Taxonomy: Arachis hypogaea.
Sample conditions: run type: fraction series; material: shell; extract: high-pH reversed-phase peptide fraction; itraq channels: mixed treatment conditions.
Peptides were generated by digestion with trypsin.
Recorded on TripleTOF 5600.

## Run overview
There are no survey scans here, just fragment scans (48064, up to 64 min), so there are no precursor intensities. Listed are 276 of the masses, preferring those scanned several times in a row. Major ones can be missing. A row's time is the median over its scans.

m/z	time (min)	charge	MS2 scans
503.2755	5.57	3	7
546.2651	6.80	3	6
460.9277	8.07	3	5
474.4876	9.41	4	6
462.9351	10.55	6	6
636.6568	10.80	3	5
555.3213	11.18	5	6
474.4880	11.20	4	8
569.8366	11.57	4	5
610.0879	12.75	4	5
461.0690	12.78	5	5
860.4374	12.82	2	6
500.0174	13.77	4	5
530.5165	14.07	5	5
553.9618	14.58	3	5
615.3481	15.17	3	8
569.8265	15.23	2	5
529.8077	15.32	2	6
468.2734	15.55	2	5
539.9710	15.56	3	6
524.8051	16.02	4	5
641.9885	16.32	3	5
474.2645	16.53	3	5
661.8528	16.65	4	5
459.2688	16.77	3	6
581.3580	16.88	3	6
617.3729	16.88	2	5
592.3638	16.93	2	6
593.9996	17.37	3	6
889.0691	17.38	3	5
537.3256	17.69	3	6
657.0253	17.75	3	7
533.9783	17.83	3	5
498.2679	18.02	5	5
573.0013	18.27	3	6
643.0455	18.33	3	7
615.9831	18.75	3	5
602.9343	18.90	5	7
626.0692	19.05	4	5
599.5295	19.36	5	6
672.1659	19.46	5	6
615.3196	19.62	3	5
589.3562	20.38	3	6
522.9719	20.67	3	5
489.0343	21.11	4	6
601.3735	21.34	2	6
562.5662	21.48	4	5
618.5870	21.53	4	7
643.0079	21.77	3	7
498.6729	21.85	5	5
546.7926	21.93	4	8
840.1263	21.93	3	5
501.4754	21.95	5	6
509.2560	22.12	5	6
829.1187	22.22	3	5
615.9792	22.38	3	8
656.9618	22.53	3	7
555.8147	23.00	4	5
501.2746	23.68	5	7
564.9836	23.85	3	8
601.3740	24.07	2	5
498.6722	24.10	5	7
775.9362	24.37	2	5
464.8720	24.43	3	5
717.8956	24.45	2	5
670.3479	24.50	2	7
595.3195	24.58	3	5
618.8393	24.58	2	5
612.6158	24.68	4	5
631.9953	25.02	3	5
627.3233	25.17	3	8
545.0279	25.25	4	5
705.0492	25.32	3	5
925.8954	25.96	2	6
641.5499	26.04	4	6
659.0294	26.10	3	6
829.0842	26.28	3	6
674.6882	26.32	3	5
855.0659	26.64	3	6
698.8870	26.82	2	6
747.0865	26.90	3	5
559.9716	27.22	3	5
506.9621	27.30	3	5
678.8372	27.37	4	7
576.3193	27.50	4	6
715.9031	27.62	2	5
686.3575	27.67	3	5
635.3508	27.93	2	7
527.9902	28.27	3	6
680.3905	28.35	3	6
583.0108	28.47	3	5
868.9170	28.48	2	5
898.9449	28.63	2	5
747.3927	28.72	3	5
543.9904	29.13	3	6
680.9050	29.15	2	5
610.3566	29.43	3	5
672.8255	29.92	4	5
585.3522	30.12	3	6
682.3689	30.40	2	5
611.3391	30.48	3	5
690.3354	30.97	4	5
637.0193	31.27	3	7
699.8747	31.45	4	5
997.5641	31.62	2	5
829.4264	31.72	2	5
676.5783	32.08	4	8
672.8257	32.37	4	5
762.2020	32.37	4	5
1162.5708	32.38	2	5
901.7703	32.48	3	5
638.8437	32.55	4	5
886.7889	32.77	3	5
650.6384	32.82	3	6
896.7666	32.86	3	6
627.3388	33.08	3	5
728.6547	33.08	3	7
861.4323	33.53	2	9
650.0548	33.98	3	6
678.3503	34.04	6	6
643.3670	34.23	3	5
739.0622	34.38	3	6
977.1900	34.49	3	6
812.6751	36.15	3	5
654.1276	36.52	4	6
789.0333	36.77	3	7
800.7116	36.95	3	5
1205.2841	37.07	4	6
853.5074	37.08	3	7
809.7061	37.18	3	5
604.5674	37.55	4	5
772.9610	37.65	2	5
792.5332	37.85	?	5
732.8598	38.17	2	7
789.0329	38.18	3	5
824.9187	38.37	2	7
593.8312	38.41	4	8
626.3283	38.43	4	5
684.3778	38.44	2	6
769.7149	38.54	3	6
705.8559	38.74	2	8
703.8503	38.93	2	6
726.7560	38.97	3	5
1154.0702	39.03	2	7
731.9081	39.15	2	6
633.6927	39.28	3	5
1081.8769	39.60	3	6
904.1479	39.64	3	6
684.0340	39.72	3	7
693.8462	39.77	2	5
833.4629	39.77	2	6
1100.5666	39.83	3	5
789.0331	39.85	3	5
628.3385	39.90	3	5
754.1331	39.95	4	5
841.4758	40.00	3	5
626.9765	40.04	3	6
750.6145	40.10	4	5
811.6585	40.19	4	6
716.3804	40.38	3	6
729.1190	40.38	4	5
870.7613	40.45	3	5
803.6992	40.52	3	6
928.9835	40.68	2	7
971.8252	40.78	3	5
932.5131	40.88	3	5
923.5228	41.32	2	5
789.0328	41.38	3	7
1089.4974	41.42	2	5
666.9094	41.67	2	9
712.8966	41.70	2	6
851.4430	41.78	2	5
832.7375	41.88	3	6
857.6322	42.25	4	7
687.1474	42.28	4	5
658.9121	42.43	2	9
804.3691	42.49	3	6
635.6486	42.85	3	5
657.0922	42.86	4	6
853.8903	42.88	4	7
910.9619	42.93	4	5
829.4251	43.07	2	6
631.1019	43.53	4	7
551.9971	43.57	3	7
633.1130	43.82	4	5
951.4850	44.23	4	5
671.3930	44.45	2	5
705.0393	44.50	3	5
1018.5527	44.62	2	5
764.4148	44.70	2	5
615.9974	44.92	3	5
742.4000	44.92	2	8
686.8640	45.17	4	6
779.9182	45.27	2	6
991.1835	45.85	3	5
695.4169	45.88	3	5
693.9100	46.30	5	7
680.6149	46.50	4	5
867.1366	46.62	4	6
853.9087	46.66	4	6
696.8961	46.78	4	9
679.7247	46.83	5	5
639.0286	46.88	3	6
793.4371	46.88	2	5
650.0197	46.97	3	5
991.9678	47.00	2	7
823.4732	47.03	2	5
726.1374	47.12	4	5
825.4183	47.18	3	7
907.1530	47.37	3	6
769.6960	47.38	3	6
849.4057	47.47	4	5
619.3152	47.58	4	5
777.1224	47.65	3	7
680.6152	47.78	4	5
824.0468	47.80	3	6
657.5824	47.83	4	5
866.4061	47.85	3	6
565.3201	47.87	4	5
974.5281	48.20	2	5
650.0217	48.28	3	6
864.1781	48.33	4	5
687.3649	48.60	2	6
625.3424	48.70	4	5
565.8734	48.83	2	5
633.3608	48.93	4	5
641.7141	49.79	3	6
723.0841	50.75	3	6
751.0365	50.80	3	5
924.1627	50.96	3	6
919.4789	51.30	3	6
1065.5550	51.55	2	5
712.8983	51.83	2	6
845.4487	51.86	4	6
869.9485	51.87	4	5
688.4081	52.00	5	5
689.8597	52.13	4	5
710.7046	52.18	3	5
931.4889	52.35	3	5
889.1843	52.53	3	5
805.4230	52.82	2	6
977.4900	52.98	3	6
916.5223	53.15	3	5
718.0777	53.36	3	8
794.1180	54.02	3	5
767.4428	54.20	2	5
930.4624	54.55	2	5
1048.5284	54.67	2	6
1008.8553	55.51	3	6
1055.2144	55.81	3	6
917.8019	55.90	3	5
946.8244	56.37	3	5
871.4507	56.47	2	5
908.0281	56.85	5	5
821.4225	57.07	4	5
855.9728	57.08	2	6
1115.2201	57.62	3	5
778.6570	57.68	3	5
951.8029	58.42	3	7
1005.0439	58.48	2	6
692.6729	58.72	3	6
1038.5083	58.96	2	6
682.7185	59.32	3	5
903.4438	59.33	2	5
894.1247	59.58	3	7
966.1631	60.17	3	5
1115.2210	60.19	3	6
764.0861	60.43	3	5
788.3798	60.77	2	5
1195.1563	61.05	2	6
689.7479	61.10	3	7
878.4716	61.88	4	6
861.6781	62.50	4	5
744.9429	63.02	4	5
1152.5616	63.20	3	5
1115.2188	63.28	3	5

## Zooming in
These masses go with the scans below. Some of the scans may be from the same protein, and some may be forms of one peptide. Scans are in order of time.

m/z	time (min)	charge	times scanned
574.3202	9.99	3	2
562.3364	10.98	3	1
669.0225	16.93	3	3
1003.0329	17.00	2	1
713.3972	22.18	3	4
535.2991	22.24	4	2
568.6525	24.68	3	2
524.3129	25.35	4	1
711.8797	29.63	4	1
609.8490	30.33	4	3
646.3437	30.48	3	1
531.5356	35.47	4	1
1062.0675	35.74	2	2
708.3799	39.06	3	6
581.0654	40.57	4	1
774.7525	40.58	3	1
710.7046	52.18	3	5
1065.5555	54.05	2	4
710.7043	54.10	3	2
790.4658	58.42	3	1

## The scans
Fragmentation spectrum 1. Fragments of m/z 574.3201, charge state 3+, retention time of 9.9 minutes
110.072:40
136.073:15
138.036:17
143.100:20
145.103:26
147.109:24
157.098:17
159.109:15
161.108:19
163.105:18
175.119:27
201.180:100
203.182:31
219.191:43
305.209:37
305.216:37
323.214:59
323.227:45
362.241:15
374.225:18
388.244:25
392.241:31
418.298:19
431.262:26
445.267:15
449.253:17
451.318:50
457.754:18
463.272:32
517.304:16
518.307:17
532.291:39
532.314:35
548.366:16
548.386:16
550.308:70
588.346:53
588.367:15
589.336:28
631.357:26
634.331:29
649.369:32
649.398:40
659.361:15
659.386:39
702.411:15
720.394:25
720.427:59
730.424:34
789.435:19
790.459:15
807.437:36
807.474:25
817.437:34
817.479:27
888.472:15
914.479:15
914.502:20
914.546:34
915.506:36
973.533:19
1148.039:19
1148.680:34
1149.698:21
Peak identities: y1 +R = 175.119, y5 = 517.304, y6 +A = 588.346, y7 +A = 659.386, y8 +A = 730.424, y9 +S = 817.437, y10 +P = 914.502, y10^2 = 457.754, b1 +[+304.2054]-S = 392.241, b3 +AS = 550.308, b5 +VA = 720.427, b6 +S = 807.437, b2-H2O = 445.267, b5-H2O = 702.411, b6-H2O = 789.435, b8-H2O = 973.533, tag ion = 305.209
Best candidate: [+304.2054]-SASVASPSAAAVTAAR [0.99]
Source protein: phosphopyruvate hydratase (Ahy_B10g105156, A0A444X7E6)

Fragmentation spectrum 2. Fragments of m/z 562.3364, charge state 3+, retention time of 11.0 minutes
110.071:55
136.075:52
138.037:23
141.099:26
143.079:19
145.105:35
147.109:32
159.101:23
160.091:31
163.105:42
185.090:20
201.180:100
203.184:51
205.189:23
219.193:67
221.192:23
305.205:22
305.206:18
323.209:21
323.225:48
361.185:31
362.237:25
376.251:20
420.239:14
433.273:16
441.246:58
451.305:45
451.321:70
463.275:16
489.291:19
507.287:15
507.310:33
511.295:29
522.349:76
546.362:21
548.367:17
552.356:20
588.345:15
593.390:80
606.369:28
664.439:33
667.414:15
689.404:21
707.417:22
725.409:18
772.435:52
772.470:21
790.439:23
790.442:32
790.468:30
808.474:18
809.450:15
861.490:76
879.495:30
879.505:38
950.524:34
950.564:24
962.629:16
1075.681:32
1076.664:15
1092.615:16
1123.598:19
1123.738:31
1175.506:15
Peak identities: y1 +K[+304.2054] = 451.321, y2 +A = 522.349, y3 +A = 593.390, y4 +A = 664.439, b2 +[+304.2054]-TT = 507.310, b3 +V = 606.369, b4 +T = 707.417, b5 +T = 808.474, b6 +A = 879.505, b7 +A = 950.564, b9 +AA = 1092.615, b2-H2O = 489.291, b4-H2O = 689.404, b5-H2O = 790.468, b6-H2O = 861.490
Best candidate: [+304.2054]-TTVTTAAAAAAK[+304.2054] [0.99]
Source protein: SAM domain-containing protein (Ahy_A04g017265, A0A445DAH4)

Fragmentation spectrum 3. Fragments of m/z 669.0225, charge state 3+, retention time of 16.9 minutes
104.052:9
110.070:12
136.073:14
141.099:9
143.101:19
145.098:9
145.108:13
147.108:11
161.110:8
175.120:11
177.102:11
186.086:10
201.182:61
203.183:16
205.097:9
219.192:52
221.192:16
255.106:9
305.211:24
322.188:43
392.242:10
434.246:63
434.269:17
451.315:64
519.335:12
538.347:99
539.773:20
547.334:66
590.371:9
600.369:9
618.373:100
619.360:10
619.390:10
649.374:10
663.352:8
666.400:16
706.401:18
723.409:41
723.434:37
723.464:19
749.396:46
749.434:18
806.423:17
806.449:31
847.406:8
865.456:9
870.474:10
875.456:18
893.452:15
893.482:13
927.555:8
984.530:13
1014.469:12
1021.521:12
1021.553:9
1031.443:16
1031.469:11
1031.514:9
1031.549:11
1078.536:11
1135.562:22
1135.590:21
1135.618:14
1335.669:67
Peak identities: y1 +K[+304.2054] = 451.315, y2 +S = 538.347, y3 +Q = 666.400, y4 +G = 723.434, y7 +GGF = 984.530, b1 +[+304.2054]-E = 434.246, b2 +L = 547.334, b3 +A = 618.373, b5 +MG = 806.449, b6 +S = 893.482, b7 +Q = 1021.521, b8 +G = 1078.536, b9 +G = 1135.562, y3-NH3 = 649.374, y4-NH3 = 706.401, b3-H2O = 600.369, b6-H2O = 875.456, a2 = 519.335, a3 = 590.371, prec-NH3^3 = 663.352, int. GF-CO = 177.102, int. QG = 186.086, int. GF = 205.097, imm M = 104.052, tag ion = 305.211
Best candidate: [+304.2054]-ELAMGSQGGFGQSK[+304.2054] [0.99]
Source protein: AP-4 complex subunit epsilon (Ahy_Scaffold1g107287, A0A444WV44)

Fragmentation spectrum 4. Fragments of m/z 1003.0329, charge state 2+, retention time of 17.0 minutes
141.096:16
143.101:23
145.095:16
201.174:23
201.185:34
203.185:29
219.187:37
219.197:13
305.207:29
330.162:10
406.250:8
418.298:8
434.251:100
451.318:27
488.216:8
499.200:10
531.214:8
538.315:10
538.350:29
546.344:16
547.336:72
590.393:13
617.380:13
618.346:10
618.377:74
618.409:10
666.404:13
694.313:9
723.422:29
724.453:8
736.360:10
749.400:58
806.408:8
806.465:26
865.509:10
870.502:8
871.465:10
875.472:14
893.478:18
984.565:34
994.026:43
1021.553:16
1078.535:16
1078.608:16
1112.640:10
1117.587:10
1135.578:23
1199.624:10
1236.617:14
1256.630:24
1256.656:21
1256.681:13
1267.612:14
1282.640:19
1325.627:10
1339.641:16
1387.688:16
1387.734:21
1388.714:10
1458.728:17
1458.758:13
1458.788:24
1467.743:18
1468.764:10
The same neutral mass as scan 3, at another charge and at about the same time. Shared peaks include scan 3's b3, b6, b8, b9, y1, y2, y3 and y4.
Peak identities: y1 +K[+304.2054] = 451.318, y2 +S = 538.350, y3 +Q = 666.404, y4 +G = 723.422, y5 +F = 870.502, y9 = 1199.624, y10 +G = 1256.656, y11 +M = 1387.688, y12 +A = 1458.728, b1 +[+304.2054]-E = 434.251, b2 +L = 547.336, b3 +A = 618.377, b6 +MGS = 893.478, b8 +QG = 1078.535, b9 +G = 1135.578, b10 +F = 1282.640, b11 +G = 1339.641, b12 +Q = 1467.743, b6-H2O = 875.472, prec-H2O^2 = 994.026
Best candidate: [+304.2054]-ELAMGSQGGFGQSK[+304.2054] [0.99]
Source protein: AP-4 complex subunit epsilon (Ahy_Scaffold1g107287, A0A444WV44)

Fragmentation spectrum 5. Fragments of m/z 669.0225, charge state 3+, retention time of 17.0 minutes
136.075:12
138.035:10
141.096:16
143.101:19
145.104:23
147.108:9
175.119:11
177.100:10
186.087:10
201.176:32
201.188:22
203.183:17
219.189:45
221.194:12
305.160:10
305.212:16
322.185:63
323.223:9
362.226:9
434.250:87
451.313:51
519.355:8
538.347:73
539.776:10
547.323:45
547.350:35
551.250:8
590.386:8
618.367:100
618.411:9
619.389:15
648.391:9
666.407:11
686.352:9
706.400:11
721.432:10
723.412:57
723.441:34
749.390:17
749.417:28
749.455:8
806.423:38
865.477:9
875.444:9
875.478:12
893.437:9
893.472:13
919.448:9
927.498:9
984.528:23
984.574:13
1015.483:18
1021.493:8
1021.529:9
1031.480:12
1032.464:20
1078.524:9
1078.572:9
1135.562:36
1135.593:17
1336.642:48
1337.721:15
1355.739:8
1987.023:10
Same precursor as scan 3 and at about the same time. Shared peaks include scan 3's b7, b8, b9, y1, y2, y3, y4 and y7.
Peak identities: y1 +K[+304.2054] = 451.313, y2 +S = 538.347, y3 +Q = 666.407, y4 +G = 723.441, y6 +GF = 927.498, y7 +G = 984.528, b1 +[+304.2054]-E = 434.250, b3 +LA = 618.367, b4 +M = 749.417, b5 +G = 806.423, b6 +S = 893.472, b7 +Q = 1021.529, b8 +G = 1078.524, b9 +G = 1135.562, y3-H2O = 648.391, y4-NH3 = 706.400, b6-H2O = 875.444, a3 = 590.386, tag ion = 305.212
Best candidate: [+304.2054]-ELAMGSQGGFGQSK[+304.2054] [0.99]
Source protein: AP-4 complex subunit epsilon (Ahy_Scaffold1g107287, A0A444WV44)

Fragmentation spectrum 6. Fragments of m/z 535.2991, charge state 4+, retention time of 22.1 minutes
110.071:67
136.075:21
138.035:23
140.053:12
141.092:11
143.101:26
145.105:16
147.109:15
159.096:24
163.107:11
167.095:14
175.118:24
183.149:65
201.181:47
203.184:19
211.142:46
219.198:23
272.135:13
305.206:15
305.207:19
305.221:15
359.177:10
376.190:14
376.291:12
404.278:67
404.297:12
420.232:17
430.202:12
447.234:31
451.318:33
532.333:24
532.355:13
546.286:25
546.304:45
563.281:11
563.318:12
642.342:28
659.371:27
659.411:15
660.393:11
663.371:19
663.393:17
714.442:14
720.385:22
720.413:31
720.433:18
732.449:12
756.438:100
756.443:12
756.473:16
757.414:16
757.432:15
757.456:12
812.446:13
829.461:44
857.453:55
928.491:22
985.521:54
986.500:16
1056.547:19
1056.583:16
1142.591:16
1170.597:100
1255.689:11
Peak identities: y1 +R = 175.118, y3 +SN = 376.190, y4 +A = 447.234, y5 +V = 546.304, y6 +L = 659.371, y7 +P = 756.438, b1 +[+304.2054]-V = 404.278, b3 +MQ = 663.371, b4 +G = 720.413, b5 +H = 857.453, b6 +A = 928.491, b7 +G = 985.521, b8 +A = 1056.547, b9 +N = 1170.597, b10^2 +L = 642.342, y2-NH3 = 272.135, y4-NH3 = 430.202, b5-H2O^2 = 420.232, a1 = 376.291, a5 = 829.461, a9 = 1142.591, int. PL-CO = 183.149, int. PL = 211.142, imm H = 110.071
Best candidate: [+304.2054]-VMQGHAGANLVPLVASNR [0.99]
Source protein: N-carbamoylputrescine amidase (Ahy_B02g060947, A0A445AJN7)

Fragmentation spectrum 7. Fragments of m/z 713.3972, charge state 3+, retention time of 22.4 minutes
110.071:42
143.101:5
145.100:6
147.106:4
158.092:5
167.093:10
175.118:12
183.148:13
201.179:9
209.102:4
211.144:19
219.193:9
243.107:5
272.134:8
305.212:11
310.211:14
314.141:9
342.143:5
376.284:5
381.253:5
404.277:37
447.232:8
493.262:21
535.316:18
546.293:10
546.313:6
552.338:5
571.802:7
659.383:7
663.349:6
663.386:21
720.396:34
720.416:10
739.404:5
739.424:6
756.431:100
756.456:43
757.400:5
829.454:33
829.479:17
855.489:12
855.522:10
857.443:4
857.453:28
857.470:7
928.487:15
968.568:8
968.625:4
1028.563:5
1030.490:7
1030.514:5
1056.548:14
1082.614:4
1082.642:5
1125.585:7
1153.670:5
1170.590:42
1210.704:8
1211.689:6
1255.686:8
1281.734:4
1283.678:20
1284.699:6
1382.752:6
The same neutral mass as scan 6, at another charge and at about the same time. Shared peaks include that scan's b6, b8, b9, y1, y4, y5, y6 and y7.
Peak identities: y1 +R = 175.118, y4 +ASN = 447.232, y5 +V = 546.293, y6 +L = 659.383, y7 +P = 756.431, y8 +V = 855.489, y10 +NL = 1082.642, y11 +A = 1153.670, y12 +G = 1210.704, y13 +A = 1281.734, b1 +[+304.2054]-V = 404.277, b2 +M = 535.316, b3 +Q = 663.386, b4 +G = 720.396, b5 +H = 857.453, b6 +A = 928.487, b7^2 +G = 493.262, b8 +A = 1056.548, b9 +N = 1170.590, b10 +L = 1283.678, b11 +V = 1382.752, y1-NH3 = 158.092, y2-NH3 = 272.134, y7-NH3 = 739.404, a1 = 376.284, a8 = 1028.563, a10 = 1255.686, int. PL-CO = 183.148, int. HA = 209.102, int. PL = 211.144, int. GAN = 243.107, int. LVP = 310.211, imm H = 110.071, tag ion = 305.212
Best candidate: [+304.2054]-VMQGHAGANLVPLVASNR [0.99]
Source protein: N-carbamoylputrescine amidase (Ahy_B02g060947, A0A445AJN7)

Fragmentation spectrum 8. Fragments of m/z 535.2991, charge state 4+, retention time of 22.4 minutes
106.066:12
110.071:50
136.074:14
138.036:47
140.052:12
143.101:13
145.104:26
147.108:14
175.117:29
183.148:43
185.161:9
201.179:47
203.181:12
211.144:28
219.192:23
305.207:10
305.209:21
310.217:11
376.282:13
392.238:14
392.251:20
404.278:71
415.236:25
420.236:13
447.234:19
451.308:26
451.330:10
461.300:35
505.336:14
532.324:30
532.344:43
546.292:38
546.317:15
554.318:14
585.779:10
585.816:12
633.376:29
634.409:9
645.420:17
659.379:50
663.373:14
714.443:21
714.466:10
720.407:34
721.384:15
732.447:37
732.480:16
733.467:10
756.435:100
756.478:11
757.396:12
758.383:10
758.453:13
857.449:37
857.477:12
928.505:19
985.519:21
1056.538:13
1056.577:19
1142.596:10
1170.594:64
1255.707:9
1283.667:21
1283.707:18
The same precursor as scan 6 and at about the same time. The peaks in common include scan 6's b7, b8, b9, y1, y4, y5, y6 and y7.
Peak identities: y1 +R = 175.117, y4 +ASN = 447.234, y5 +V = 546.292, y6 +L = 659.379, y7 +P = 756.435, b1 +[+304.2054]-V = 404.278, b3 +MQ = 663.373, b4 +G = 720.407, b5 +H = 857.449, b6 +A = 928.505, b7 +G = 985.519, b8 +A = 1056.538, b9 +N = 1170.594, b10 +L = 1283.667, b5-H2O^2 = 420.236, a1 = 376.282, a9 = 1142.596, int. PL-CO = 183.148, int. PL = 211.144, imm H = 110.071, tag ion = 305.209
Best candidate: [+304.2054]-VMQGHAGANLVPLVASNR [0.98]
Source protein: N-carbamoylputrescine amidase (Ahy_B02g060947, A0A445AJN7)

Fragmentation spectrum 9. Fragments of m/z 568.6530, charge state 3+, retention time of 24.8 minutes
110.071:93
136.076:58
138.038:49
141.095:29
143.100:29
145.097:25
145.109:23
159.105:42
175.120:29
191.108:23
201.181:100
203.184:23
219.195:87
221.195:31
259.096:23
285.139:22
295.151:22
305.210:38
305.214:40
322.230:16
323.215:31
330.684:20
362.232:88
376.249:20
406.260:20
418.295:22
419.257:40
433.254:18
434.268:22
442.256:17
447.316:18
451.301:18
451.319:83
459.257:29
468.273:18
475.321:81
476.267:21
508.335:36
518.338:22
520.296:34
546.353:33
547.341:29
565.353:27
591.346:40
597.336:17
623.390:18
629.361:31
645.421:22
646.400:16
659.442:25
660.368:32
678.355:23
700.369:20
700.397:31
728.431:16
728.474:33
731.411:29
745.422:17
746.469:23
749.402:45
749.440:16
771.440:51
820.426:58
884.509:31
Peak identities: y1 +R = 175.120, y3 +FH = 459.257, y5 +GI = 629.361, y6 +A = 700.397, y7 +A = 771.440, y8 +L = 884.509, b1 +[+304.2054]-T = 406.260, b2 +N = 520.296, b3 +A = 591.346, b5 +SA = 749.402, y2-NH3 = 295.151, b4-H2O = 660.368, b5-H2O = 731.411, imm H = 110.071, tag ion = 305.214
Best candidate: [+304.2054]-TNASAALAAGIFHR [0.99]
Source protein: Imidazole glycerol phosphate synthase hisHF (Ahy_A07g031270, A0A445C3F2)

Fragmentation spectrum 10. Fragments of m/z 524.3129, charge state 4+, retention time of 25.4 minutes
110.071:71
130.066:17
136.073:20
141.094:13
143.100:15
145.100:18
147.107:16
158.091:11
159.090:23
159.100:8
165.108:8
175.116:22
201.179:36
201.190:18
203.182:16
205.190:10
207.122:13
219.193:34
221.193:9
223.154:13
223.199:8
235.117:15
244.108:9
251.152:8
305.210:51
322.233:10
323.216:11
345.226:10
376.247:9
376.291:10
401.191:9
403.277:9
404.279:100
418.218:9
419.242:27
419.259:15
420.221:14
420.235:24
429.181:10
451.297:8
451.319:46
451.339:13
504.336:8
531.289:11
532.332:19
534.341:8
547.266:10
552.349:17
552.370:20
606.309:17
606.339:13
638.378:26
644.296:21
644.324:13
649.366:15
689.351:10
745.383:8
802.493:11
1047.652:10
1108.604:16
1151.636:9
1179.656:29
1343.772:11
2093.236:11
Peak identities: y1 +K[+304.2054] = 451.319, y2 +T = 552.370, y4 +HI = 802.493, y9 = 1343.772, b1 +[+304.2054]-V = 404.279, b4^2 +PHI = 376.247, b7 +GWN = 1108.604, b8 +A = 1179.656, a1 = 376.291, imm H = 110.071, imm W = 159.090, tag ion = 305.210
Best candidate: [+304.2054]-VPHIGWNALHITK[+304.2054] [0.99]
Source protein: Imidazole glycerol phosphate synthase hisHF (Ahy_A07g031270, A0A445C3F2)

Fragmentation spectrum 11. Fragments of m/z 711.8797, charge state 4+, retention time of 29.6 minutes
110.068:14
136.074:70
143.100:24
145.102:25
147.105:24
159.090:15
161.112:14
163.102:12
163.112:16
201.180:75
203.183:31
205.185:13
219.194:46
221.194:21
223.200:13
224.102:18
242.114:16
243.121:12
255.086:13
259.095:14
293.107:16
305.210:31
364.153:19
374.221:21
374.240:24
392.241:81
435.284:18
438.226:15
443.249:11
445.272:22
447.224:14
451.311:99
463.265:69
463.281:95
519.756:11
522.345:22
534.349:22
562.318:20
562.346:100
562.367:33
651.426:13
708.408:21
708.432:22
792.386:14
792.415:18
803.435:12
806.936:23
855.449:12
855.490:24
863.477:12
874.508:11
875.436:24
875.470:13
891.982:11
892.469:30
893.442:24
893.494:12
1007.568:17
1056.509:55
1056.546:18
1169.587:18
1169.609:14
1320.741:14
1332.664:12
Peak identities: y1 +K[+304.2054] = 451.311, y6 = 1007.568, y9 +ALE = 1320.741, y11^2 +YE = 806.936, y12^2 +I = 863.477, y13^2 +G = 891.982, b1 +[+304.2054]-S = 392.241, b2 +A = 463.281, b3 +V = 562.346, b7 = 874.508, b2-H2O = 445.272, a2 = 435.284, a3 = 534.349, int. PSG-H2O = 224.102, int. PSG = 242.114, int. YEA = 364.153, imm Y = 136.074
Best candidate: [+304.2054]-SAVPSGASTGIYEALELRDGDK[+304.2054] [0.90]
Source protein: phosphopyruvate hydratase (Ahy_B10g105156, A0A444X7E6)

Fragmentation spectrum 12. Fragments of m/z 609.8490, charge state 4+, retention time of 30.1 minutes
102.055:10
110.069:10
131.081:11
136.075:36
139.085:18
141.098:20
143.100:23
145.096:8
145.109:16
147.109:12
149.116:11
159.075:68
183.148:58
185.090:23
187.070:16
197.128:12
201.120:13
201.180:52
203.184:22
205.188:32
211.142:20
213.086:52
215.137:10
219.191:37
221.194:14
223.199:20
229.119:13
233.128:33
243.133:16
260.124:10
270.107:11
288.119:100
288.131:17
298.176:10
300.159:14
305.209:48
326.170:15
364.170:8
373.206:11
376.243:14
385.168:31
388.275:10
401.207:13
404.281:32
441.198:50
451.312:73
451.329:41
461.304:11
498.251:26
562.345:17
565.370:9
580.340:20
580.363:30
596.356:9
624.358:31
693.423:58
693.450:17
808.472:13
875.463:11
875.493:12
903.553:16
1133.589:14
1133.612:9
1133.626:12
Peak identities: y1 +K[+304.2054] = 451.312, y2 +E = 580.363, y3 +L = 693.450, y4 +D = 808.472, y7 +PDI = 1133.626, b2 +TG = 159.075, b3 +E = 288.119, b4 +I = 401.207, b5 +P = 498.251, y2-H2O = 562.345, y5-H2O = 903.553, b3-H2O = 270.107, a2 = 131.081, a3 = 260.124, a4 = 373.206, int. PDI = 326.170, int. PDID = 441.198, int. PYK[+304.2054] = 693.423, imm E = 102.055, imm Y = 136.075
Best candidate: TGEIPIPYK[+304.2054]PDIDLEK[+304.2054] [0.99]
Source protein: Water stress and hypersensitive response domain-containing protein (Ahy_A07g031510, A0A445C427)

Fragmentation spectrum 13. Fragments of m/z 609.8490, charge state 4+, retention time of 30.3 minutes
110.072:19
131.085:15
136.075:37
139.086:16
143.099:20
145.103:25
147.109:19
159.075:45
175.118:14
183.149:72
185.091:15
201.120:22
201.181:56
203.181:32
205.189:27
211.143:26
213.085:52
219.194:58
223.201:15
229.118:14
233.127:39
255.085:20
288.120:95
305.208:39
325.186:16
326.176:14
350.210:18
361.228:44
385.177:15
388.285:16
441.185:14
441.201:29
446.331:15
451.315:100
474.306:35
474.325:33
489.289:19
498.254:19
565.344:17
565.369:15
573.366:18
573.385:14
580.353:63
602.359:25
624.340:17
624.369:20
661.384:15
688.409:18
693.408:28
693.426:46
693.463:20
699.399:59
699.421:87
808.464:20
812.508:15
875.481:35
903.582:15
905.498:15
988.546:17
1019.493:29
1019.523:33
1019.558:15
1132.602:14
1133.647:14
Same precursor as scan 12 and at about the same time. The peaks in common include that scan's b2, b3, b5, y1, y2, y4 and y7.
Peak identities: y1 +K[+304.2054] = 451.315, y2 +E = 580.353, y4 +DL = 808.464, y7 +PDI = 1133.647, b2 +TG = 159.075, b3 +E = 288.120, b5 +IP = 498.254, y6-NH3 = 1019.558, int. PYK[+304.2054]PD = 905.498, imm Y = 136.075, tag ion = 305.208
Best candidate: TGEIPIPYK[+304.2054]PDIDLEK[+304.2054] [0.80]
Source protein: Water stress and hypersensitive response domain-containing protein (Ahy_A07g031510, A0A445C427), if the peptide is right

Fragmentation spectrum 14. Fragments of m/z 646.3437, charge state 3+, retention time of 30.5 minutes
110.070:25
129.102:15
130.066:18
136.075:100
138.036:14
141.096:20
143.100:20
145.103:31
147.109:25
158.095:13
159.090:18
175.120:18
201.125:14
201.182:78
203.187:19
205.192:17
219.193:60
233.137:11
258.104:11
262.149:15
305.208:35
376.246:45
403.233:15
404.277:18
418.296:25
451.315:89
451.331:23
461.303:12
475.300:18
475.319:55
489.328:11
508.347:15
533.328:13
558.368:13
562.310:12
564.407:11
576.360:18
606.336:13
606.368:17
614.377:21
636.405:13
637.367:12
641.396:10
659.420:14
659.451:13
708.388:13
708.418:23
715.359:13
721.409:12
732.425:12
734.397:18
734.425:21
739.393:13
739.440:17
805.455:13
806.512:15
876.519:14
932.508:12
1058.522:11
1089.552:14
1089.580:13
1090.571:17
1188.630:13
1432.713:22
Peak identities: y1 +K[+304.2054] = 451.315, y2 +Y = 614.377, b1 +[+304.2054]-I = 418.296, b2 +A = 489.328, b3 +S = 576.360, b4 +Y = 739.440, b4-H2O = 721.409, imm Y = 136.075, tag ion = 305.208
Best candidate: [+304.2054]-IASYYEEYYK[+304.2054] [0.75]
Source protein: monodehydroascorbate reductase (NADH) (Ahy_A06g029957, A0A445CUQ1), if the peptide is right

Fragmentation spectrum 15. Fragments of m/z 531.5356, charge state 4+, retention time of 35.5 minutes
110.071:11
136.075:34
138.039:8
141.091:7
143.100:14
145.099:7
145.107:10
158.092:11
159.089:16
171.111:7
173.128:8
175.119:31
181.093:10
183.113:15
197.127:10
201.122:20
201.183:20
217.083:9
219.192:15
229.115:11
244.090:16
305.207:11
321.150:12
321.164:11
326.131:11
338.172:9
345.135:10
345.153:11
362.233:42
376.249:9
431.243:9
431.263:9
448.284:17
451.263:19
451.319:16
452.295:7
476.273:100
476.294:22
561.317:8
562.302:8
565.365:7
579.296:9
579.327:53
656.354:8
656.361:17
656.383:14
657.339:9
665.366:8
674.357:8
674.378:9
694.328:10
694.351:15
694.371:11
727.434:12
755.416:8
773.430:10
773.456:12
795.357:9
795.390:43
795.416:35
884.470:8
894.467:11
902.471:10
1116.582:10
Peak identities: y1 +R = 175.119, y3 +LY = 451.263, y4 +Q = 579.327, y5 +D = 694.351, y6 +T = 795.390, y7 +V = 894.467, b1 +[+304.2054]-G = 362.233, b2 +N = 476.273, b4 +PT = 674.378, b5 +V = 773.456, b6 +E = 902.471, b8 +VD = 1116.582, y1-NH3 = 158.092, y2-NH3 = 321.150, y4-H2O = 561.317, y4-NH3 = 562.302, b4-H2O = 656.361, b4-NH3 = 657.339, b6-H2O = 884.470, a2 = 448.284, int. TV-CO = 173.128, int. TV-H2O = 183.113, int. TV = 201.122, int. TD = 217.083, int. DQ = 244.090, imm Y = 136.075
Best candidate: [+304.2054]-GNPTVEVDLVTDQLYR [0.99]
Source protein: phosphopyruvate hydratase (Ahy_B10g105156, A0A444X7E6)

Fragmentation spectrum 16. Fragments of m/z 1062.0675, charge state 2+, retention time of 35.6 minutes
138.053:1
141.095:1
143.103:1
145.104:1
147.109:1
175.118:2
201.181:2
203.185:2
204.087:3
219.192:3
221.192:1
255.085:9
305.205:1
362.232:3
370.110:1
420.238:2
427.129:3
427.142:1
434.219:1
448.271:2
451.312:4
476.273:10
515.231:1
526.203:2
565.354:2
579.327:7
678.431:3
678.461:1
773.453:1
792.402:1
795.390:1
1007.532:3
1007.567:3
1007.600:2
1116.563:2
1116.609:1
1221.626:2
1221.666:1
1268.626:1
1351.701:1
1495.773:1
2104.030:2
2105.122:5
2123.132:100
The same neutral mass as scan 15, at another charge and at about the same time. The peaks in common include that scan's b1, b2, b5, b8, y1, y4 and y6.
Peak identities: y1 +R = 175.118, y4 +QLY = 579.327, y6 +TD = 795.390, y8 +LV = 1007.567, y10 +VD = 1221.666, b1 +[+304.2054]-G = 362.232, b2 +N = 476.273, b5 +PTV = 773.453, b8 +EVD = 1116.563, a2 = 448.271
Best candidate: [+304.2054]-GNPTVEVDLVTDQLYR [0.99]
Source protein: phosphopyruvate hydratase (Ahy_B10g105156, A0A444X7E6)

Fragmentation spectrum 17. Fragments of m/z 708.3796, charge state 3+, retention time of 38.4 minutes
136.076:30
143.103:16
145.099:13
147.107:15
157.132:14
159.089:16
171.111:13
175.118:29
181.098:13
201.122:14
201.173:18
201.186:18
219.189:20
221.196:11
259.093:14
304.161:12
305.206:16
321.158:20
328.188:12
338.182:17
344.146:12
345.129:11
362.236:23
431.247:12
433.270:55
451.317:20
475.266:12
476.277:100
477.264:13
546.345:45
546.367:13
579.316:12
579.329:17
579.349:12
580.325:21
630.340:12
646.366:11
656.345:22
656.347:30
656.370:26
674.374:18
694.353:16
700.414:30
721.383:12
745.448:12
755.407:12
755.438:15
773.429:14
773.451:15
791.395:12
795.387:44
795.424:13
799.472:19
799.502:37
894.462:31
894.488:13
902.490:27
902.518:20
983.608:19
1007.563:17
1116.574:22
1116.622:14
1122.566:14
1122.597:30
Same neutral mass as scan 16, in a different charge state, but 3 min later. Shared peaks include scan 16's b1, b2, b5, b8, y1, y4, y6 and y8.
Peak identities: y1 +R = 175.118, y2 +Y = 338.182, y4 +QL = 579.329, y5 +D = 694.353, y6 +T = 795.387, y7 +V = 894.462, y8 +L = 1007.563, y9 +D = 1122.566, b1 +[+304.2054]-G = 362.236, b2 +N = 476.277, b4 +PT = 674.374, b5 +V = 773.451, b6 +E = 902.490, b8 +VD = 1116.574, y2-NH3 = 321.158, b4-H2O = 656.370, b5-H2O = 755.438, a5 = 745.448, int. VEV = 328.188, int. EVD = 344.146, imm Y = 136.076
Best candidate: [+304.2054]-GNPTVEVDLVTDQLYR [0.99]
Source protein: phosphopyruvate hydratase (Ahy_B10g105156, A0A444X7E6)

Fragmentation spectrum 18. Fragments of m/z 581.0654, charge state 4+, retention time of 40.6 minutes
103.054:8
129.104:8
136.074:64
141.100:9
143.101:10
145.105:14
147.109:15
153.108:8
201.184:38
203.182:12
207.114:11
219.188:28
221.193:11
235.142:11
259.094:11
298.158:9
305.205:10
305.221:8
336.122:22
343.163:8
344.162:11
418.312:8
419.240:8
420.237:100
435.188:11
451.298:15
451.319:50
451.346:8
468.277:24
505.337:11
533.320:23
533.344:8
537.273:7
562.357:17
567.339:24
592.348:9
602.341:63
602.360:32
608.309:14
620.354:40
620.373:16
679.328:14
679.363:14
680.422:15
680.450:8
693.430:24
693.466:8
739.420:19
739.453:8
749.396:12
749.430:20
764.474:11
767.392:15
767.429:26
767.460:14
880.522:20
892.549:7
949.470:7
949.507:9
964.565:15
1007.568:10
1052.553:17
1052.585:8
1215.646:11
Peak identities: y1 +K[+304.2054] = 451.319, y4 +AIE = 764.474, y5 +Q = 892.549, y6 +D = 1007.568, b1 +[+304.2054]-D = 420.237, b2 +L = 533.320, b3 +S = 620.354, b4 +F = 767.429, b5 +L = 880.522, b7 +N[+0.9840]G = 1052.553, y2-H2O = 562.357, b3-H2O = 602.341, a2 = 505.337, int. VDQ = 343.163, int. N[+0.9840]GYV = 435.188, imm Y = 136.074
Best candidate: [+304.2054]-DLSFLN[+0.9840]GYVDQAIEK[+304.2054] [0.95]
Source protein: AP-4 complex subunit epsilon (Ahy_Scaffold1g107287, A0A444WV44)

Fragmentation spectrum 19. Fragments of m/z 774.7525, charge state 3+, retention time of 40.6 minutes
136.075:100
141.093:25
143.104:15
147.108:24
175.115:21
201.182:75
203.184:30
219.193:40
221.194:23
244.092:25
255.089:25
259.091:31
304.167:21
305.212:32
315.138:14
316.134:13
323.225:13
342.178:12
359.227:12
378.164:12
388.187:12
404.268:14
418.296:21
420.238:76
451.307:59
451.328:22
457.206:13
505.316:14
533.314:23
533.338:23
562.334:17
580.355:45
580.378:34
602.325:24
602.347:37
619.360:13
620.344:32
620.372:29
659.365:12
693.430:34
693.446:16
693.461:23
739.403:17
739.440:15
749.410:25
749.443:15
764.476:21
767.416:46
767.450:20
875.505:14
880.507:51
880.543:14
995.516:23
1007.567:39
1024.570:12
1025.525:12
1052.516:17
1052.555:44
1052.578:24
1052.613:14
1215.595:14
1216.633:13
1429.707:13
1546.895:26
Peak identities: y1 +K[+304.2054] = 451.307, y2 +E = 580.355, y3 +I = 693.446, y4 +A = 764.476, y6 +DQ = 1007.567, b1 +[+304.2054]-D = 420.238, b2 +L = 533.314, b3 +S = 620.344, b4 +F = 767.416, b5 +L = 880.507, b6 +N[+0.9840] = 995.516, b7 +G = 1052.555, b8 +Y = 1215.595, b10 +VD = 1429.707, y5-NH3 = 875.505, b3-H2O = 602.347, b4-H2O = 749.410, a2 = 505.316, int. YVD = 378.164, imm Y = 136.075, tag ion = 305.212
Best candidate: [+304.2054]-DLSFLN[+0.9840]GYVDQAIEK[+304.2054] via the M+1 peak [0.90]
Source protein: AP-4 complex subunit epsilon (Ahy_Scaffold1g107287, A0A444WV44)

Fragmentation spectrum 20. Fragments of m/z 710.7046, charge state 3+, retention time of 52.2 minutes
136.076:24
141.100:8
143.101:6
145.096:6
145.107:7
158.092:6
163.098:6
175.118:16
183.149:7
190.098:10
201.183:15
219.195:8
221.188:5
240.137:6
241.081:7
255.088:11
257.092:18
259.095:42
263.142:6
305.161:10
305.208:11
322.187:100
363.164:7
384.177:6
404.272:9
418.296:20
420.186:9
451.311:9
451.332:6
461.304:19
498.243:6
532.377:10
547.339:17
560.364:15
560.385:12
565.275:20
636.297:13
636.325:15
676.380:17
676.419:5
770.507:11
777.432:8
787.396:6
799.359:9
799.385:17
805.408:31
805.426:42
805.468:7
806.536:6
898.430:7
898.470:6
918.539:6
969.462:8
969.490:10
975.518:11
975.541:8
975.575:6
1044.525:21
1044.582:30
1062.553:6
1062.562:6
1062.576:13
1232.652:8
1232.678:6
Peak identities: y1 +R = 175.118, y2 +F = 322.187, y8 = 969.490, b1 +[+304.2054]-I = 418.296, b2 +E = 547.339, b3 +E = 676.380, b4 +E = 805.426, b6 +LG = 975.541, b7 +S = 1062.562, y1-NH3 = 158.092, y2-NH3 = 305.161, a4 = 777.432, imm Y = 136.076
Best candidate: [+304.2054]-IEEELGSVRYAGEAFR [0.99]
Source protein: phosphopyruvate hydratase (Ahy_B10g105156, A0A444X7E6)

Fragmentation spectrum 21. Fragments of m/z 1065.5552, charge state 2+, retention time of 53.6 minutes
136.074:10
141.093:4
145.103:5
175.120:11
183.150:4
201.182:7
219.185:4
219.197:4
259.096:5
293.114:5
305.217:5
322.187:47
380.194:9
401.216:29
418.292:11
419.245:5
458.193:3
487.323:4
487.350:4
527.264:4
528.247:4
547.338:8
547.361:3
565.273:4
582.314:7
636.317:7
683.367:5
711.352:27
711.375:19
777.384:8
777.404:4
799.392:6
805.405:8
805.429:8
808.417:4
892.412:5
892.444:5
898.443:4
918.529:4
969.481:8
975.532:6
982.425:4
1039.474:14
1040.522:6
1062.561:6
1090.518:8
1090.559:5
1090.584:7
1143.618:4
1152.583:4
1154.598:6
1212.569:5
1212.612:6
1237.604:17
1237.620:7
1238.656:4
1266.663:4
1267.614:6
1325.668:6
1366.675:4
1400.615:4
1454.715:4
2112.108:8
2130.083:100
The same neutral mass as scan 20, in a different charge state. The peaks in common include that scan's b1, b2, b4, b6, b7, y1, y2 and y8.
Peak identities: y1 +R = 175.120, y2 +F = 322.187, y8 = 969.481, y11 +GSV = 1212.612, y13 +EL = 1454.715, b1 +[+304.2054]-I = 418.292, b2 +E = 547.338, b4 +EE = 805.429, b6 +LG = 975.532, b7 +S = 1062.561, b8-H2O = 1143.618, imm Y = 136.074
Best candidate: [+304.2054]-IEEELGSVRYAGEAFR [0.99]
Source protein: phosphopyruvate hydratase (Ahy_B10g105156, A0A444X7E6)

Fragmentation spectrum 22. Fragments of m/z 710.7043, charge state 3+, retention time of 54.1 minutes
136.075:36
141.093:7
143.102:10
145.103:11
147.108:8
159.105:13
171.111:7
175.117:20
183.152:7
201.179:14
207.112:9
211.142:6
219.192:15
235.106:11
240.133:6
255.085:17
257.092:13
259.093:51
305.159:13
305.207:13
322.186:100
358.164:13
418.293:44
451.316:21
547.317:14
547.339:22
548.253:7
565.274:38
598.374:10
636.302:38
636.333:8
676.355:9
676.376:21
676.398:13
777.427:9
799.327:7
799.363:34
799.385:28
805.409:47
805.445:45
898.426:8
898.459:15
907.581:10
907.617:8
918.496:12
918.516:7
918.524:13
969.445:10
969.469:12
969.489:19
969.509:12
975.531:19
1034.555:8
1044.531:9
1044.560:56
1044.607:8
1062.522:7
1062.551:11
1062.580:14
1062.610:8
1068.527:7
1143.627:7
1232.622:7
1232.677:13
The same precursor as scan 20, but 2 min later. Shared peaks include that scan's b2, b3, b4, b6, b7, y1, y2 and y8.
Peak identities: y1 +R = 175.117, y2 +F = 322.186, y8 = 969.489, b1 +[+304.2054]-I = 418.293, b2 +E = 547.339, b3 +E = 676.376, b4 +E = 805.409, b5 +L = 918.516, b6 +G = 975.531, b7 +S = 1062.551, y2-NH3 = 305.159, b7-H2O = 1044.560, b8-H2O = 1143.627, b15-H2O^2 = 969.509, a4 = 777.427, a7 = 1034.555, imm Y = 136.075
Best candidate: [+304.2054]-IEEELGSVRYAGEAFR [0.99]
Source protein: phosphopyruvate hydratase (Ahy_B10g105156, A0A444X7E6)

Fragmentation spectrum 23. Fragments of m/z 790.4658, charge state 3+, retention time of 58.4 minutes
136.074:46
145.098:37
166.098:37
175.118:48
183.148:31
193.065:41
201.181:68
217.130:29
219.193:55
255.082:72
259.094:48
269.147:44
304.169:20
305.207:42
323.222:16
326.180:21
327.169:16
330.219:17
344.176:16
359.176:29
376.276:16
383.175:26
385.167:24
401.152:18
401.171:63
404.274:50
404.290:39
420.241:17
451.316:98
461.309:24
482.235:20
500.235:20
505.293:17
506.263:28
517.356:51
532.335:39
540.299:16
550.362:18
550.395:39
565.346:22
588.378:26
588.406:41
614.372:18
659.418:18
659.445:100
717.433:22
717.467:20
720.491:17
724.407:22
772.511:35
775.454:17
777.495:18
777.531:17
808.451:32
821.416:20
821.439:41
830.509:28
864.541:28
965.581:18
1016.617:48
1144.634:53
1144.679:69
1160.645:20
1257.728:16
Peak identities: y1 +K[+304.2054] = 451.316, y2 +V = 550.395, y4 +GL = 720.491, y5 +G = 777.495, y6 +S = 864.541, y7 +T = 965.581, b1 +[+304.2054]-V = 404.274, b2 +L = 517.356, b3 +A = 588.406, b4 +A = 659.445, b5 +L = 772.511, b9 = 1144.634, b10 +I = 1257.728
Best candidate: [+304.2054]-VLAALEDAGIFTSGGLVK[+304.2054] [0.99]
Source protein: Peroxisome biogenesis protein 22 (Ahy_A03g015527, A0A445E113)

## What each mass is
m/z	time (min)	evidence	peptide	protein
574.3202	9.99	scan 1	[+304.2054]-SASVASPSAAAVTAAR	phosphopyruvate hydratase (A0A444X7E6)
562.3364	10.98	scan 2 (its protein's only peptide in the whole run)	[+304.2054]-TTVTTAAAAAAK[+304.2054]	SAM domain-containing protein (A0A445DAH4) (rests on one peptide)
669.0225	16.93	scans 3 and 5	[+304.2054]-ELAMGSQGGFGQSK[+304.2054]	AP-4 complex subunit epsilon (A0A444WV44)
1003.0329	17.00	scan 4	[+304.2054]-ELAMGSQGGFGQSK[+304.2054]	AP-4 complex subunit epsilon (A0A444WV44)
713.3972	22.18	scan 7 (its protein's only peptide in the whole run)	[+304.2054]-VMQGHAGANLVPLVASNR	N-carbamoylputrescine amidase (A0A445AJN7) (rests on one peptide)
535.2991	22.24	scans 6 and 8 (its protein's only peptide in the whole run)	[+304.2054]-VMQGHAGANLVPLVASNR	N-carbamoylputrescine amidase (A0A445AJN7) (rests on one peptide)
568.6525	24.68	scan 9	[+304.2054]-TNASAALAAGIFHR	Imidazole glycerol phosphate synthase hisHF (A0A445C3F2)
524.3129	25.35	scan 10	[+304.2054]-VPHIGWNALHITK[+304.2054]	Imidazole glycerol phosphate synthase hisHF (A0A445C3F2)
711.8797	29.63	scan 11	[+304.2054]-SAVPSGASTGIYEALELRDGDK[+304.2054]	phosphopyruvate hydratase (A0A444X7E6)
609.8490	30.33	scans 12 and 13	TGEIPIPYK[+304.2054]PDIDLEK[+304.2054]	Water stress and hypersensitive response domain-containing protein (A0A445C427)
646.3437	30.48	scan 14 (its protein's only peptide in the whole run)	[+304.2054]-IASYYEEYYK[+304.2054] (uncertain)	monodehydroascorbate reductase (NADH) (A0A445CUQ1), if the peptide is right (rests on one peptide)
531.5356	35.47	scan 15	[+304.2054]-GNPTVEVDLVTDQLYR	phosphopyruvate hydratase (A0A444X7E6)
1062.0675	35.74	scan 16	[+304.2054]-GNPTVEVDLVTDQLYR	phosphopyruvate hydratase (A0A444X7E6)
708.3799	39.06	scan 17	[+304.2054]-GNPTVEVDLVTDQLYR	phosphopyruvate hydratase (A0A444X7E6)
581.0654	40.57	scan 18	[+304.2054]-DLSFLN[+0.9840]GYVDQAIEK[+304.2054]	AP-4 complex subunit epsilon (A0A444WV44)
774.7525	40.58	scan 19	[+304.2054]-DLSFLN[+0.9840]GYVDQAIEK[+304.2054] via the M+1 peak	AP-4 complex subunit epsilon (A0A444WV44)
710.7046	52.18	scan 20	[+304.2054]-IEEELGSVRYAGEAFR	phosphopyruvate hydratase (A0A444X7E6)
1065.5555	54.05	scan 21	[+304.2054]-IEEELGSVRYAGEAFR	phosphopyruvate hydratase (A0A444X7E6)
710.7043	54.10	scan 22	[+304.2054]-IEEELGSVRYAGEAFR	phosphopyruvate hydratase (A0A444X7E6)
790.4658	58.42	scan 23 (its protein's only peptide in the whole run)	[+304.2054]-VLAALEDAGIFTSGGLVK[+304.2054]	Peroxisome biogenesis protein 22 (A0A445E113) (rests on one peptide)

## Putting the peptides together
- Scans 1, 11, 15, 16, 17, 20, 21 and 22: 4 peptides of phosphopyruvate hydratase (Ahy_B10g105156, A0A444X7E6). These scans cover residues 45-60, 77-114 and 473-488 of its 490 residues.
- Scans 3, 4, 5, 18 and 19: 2 peptides of AP-4 complex subunit epsilon (Ahy_Scaffold1g107287, A0A444WV44). These scans cover residues 10-23 and 634-648 of its 973 residues.
- Scans 9 and 10: 2 peptides of Imidazole glycerol phosphate synthase hisHF (Ahy_A07g031270, A0A445C3F2). These scans cover residues 179-191 and 559-572 of its 593 residues.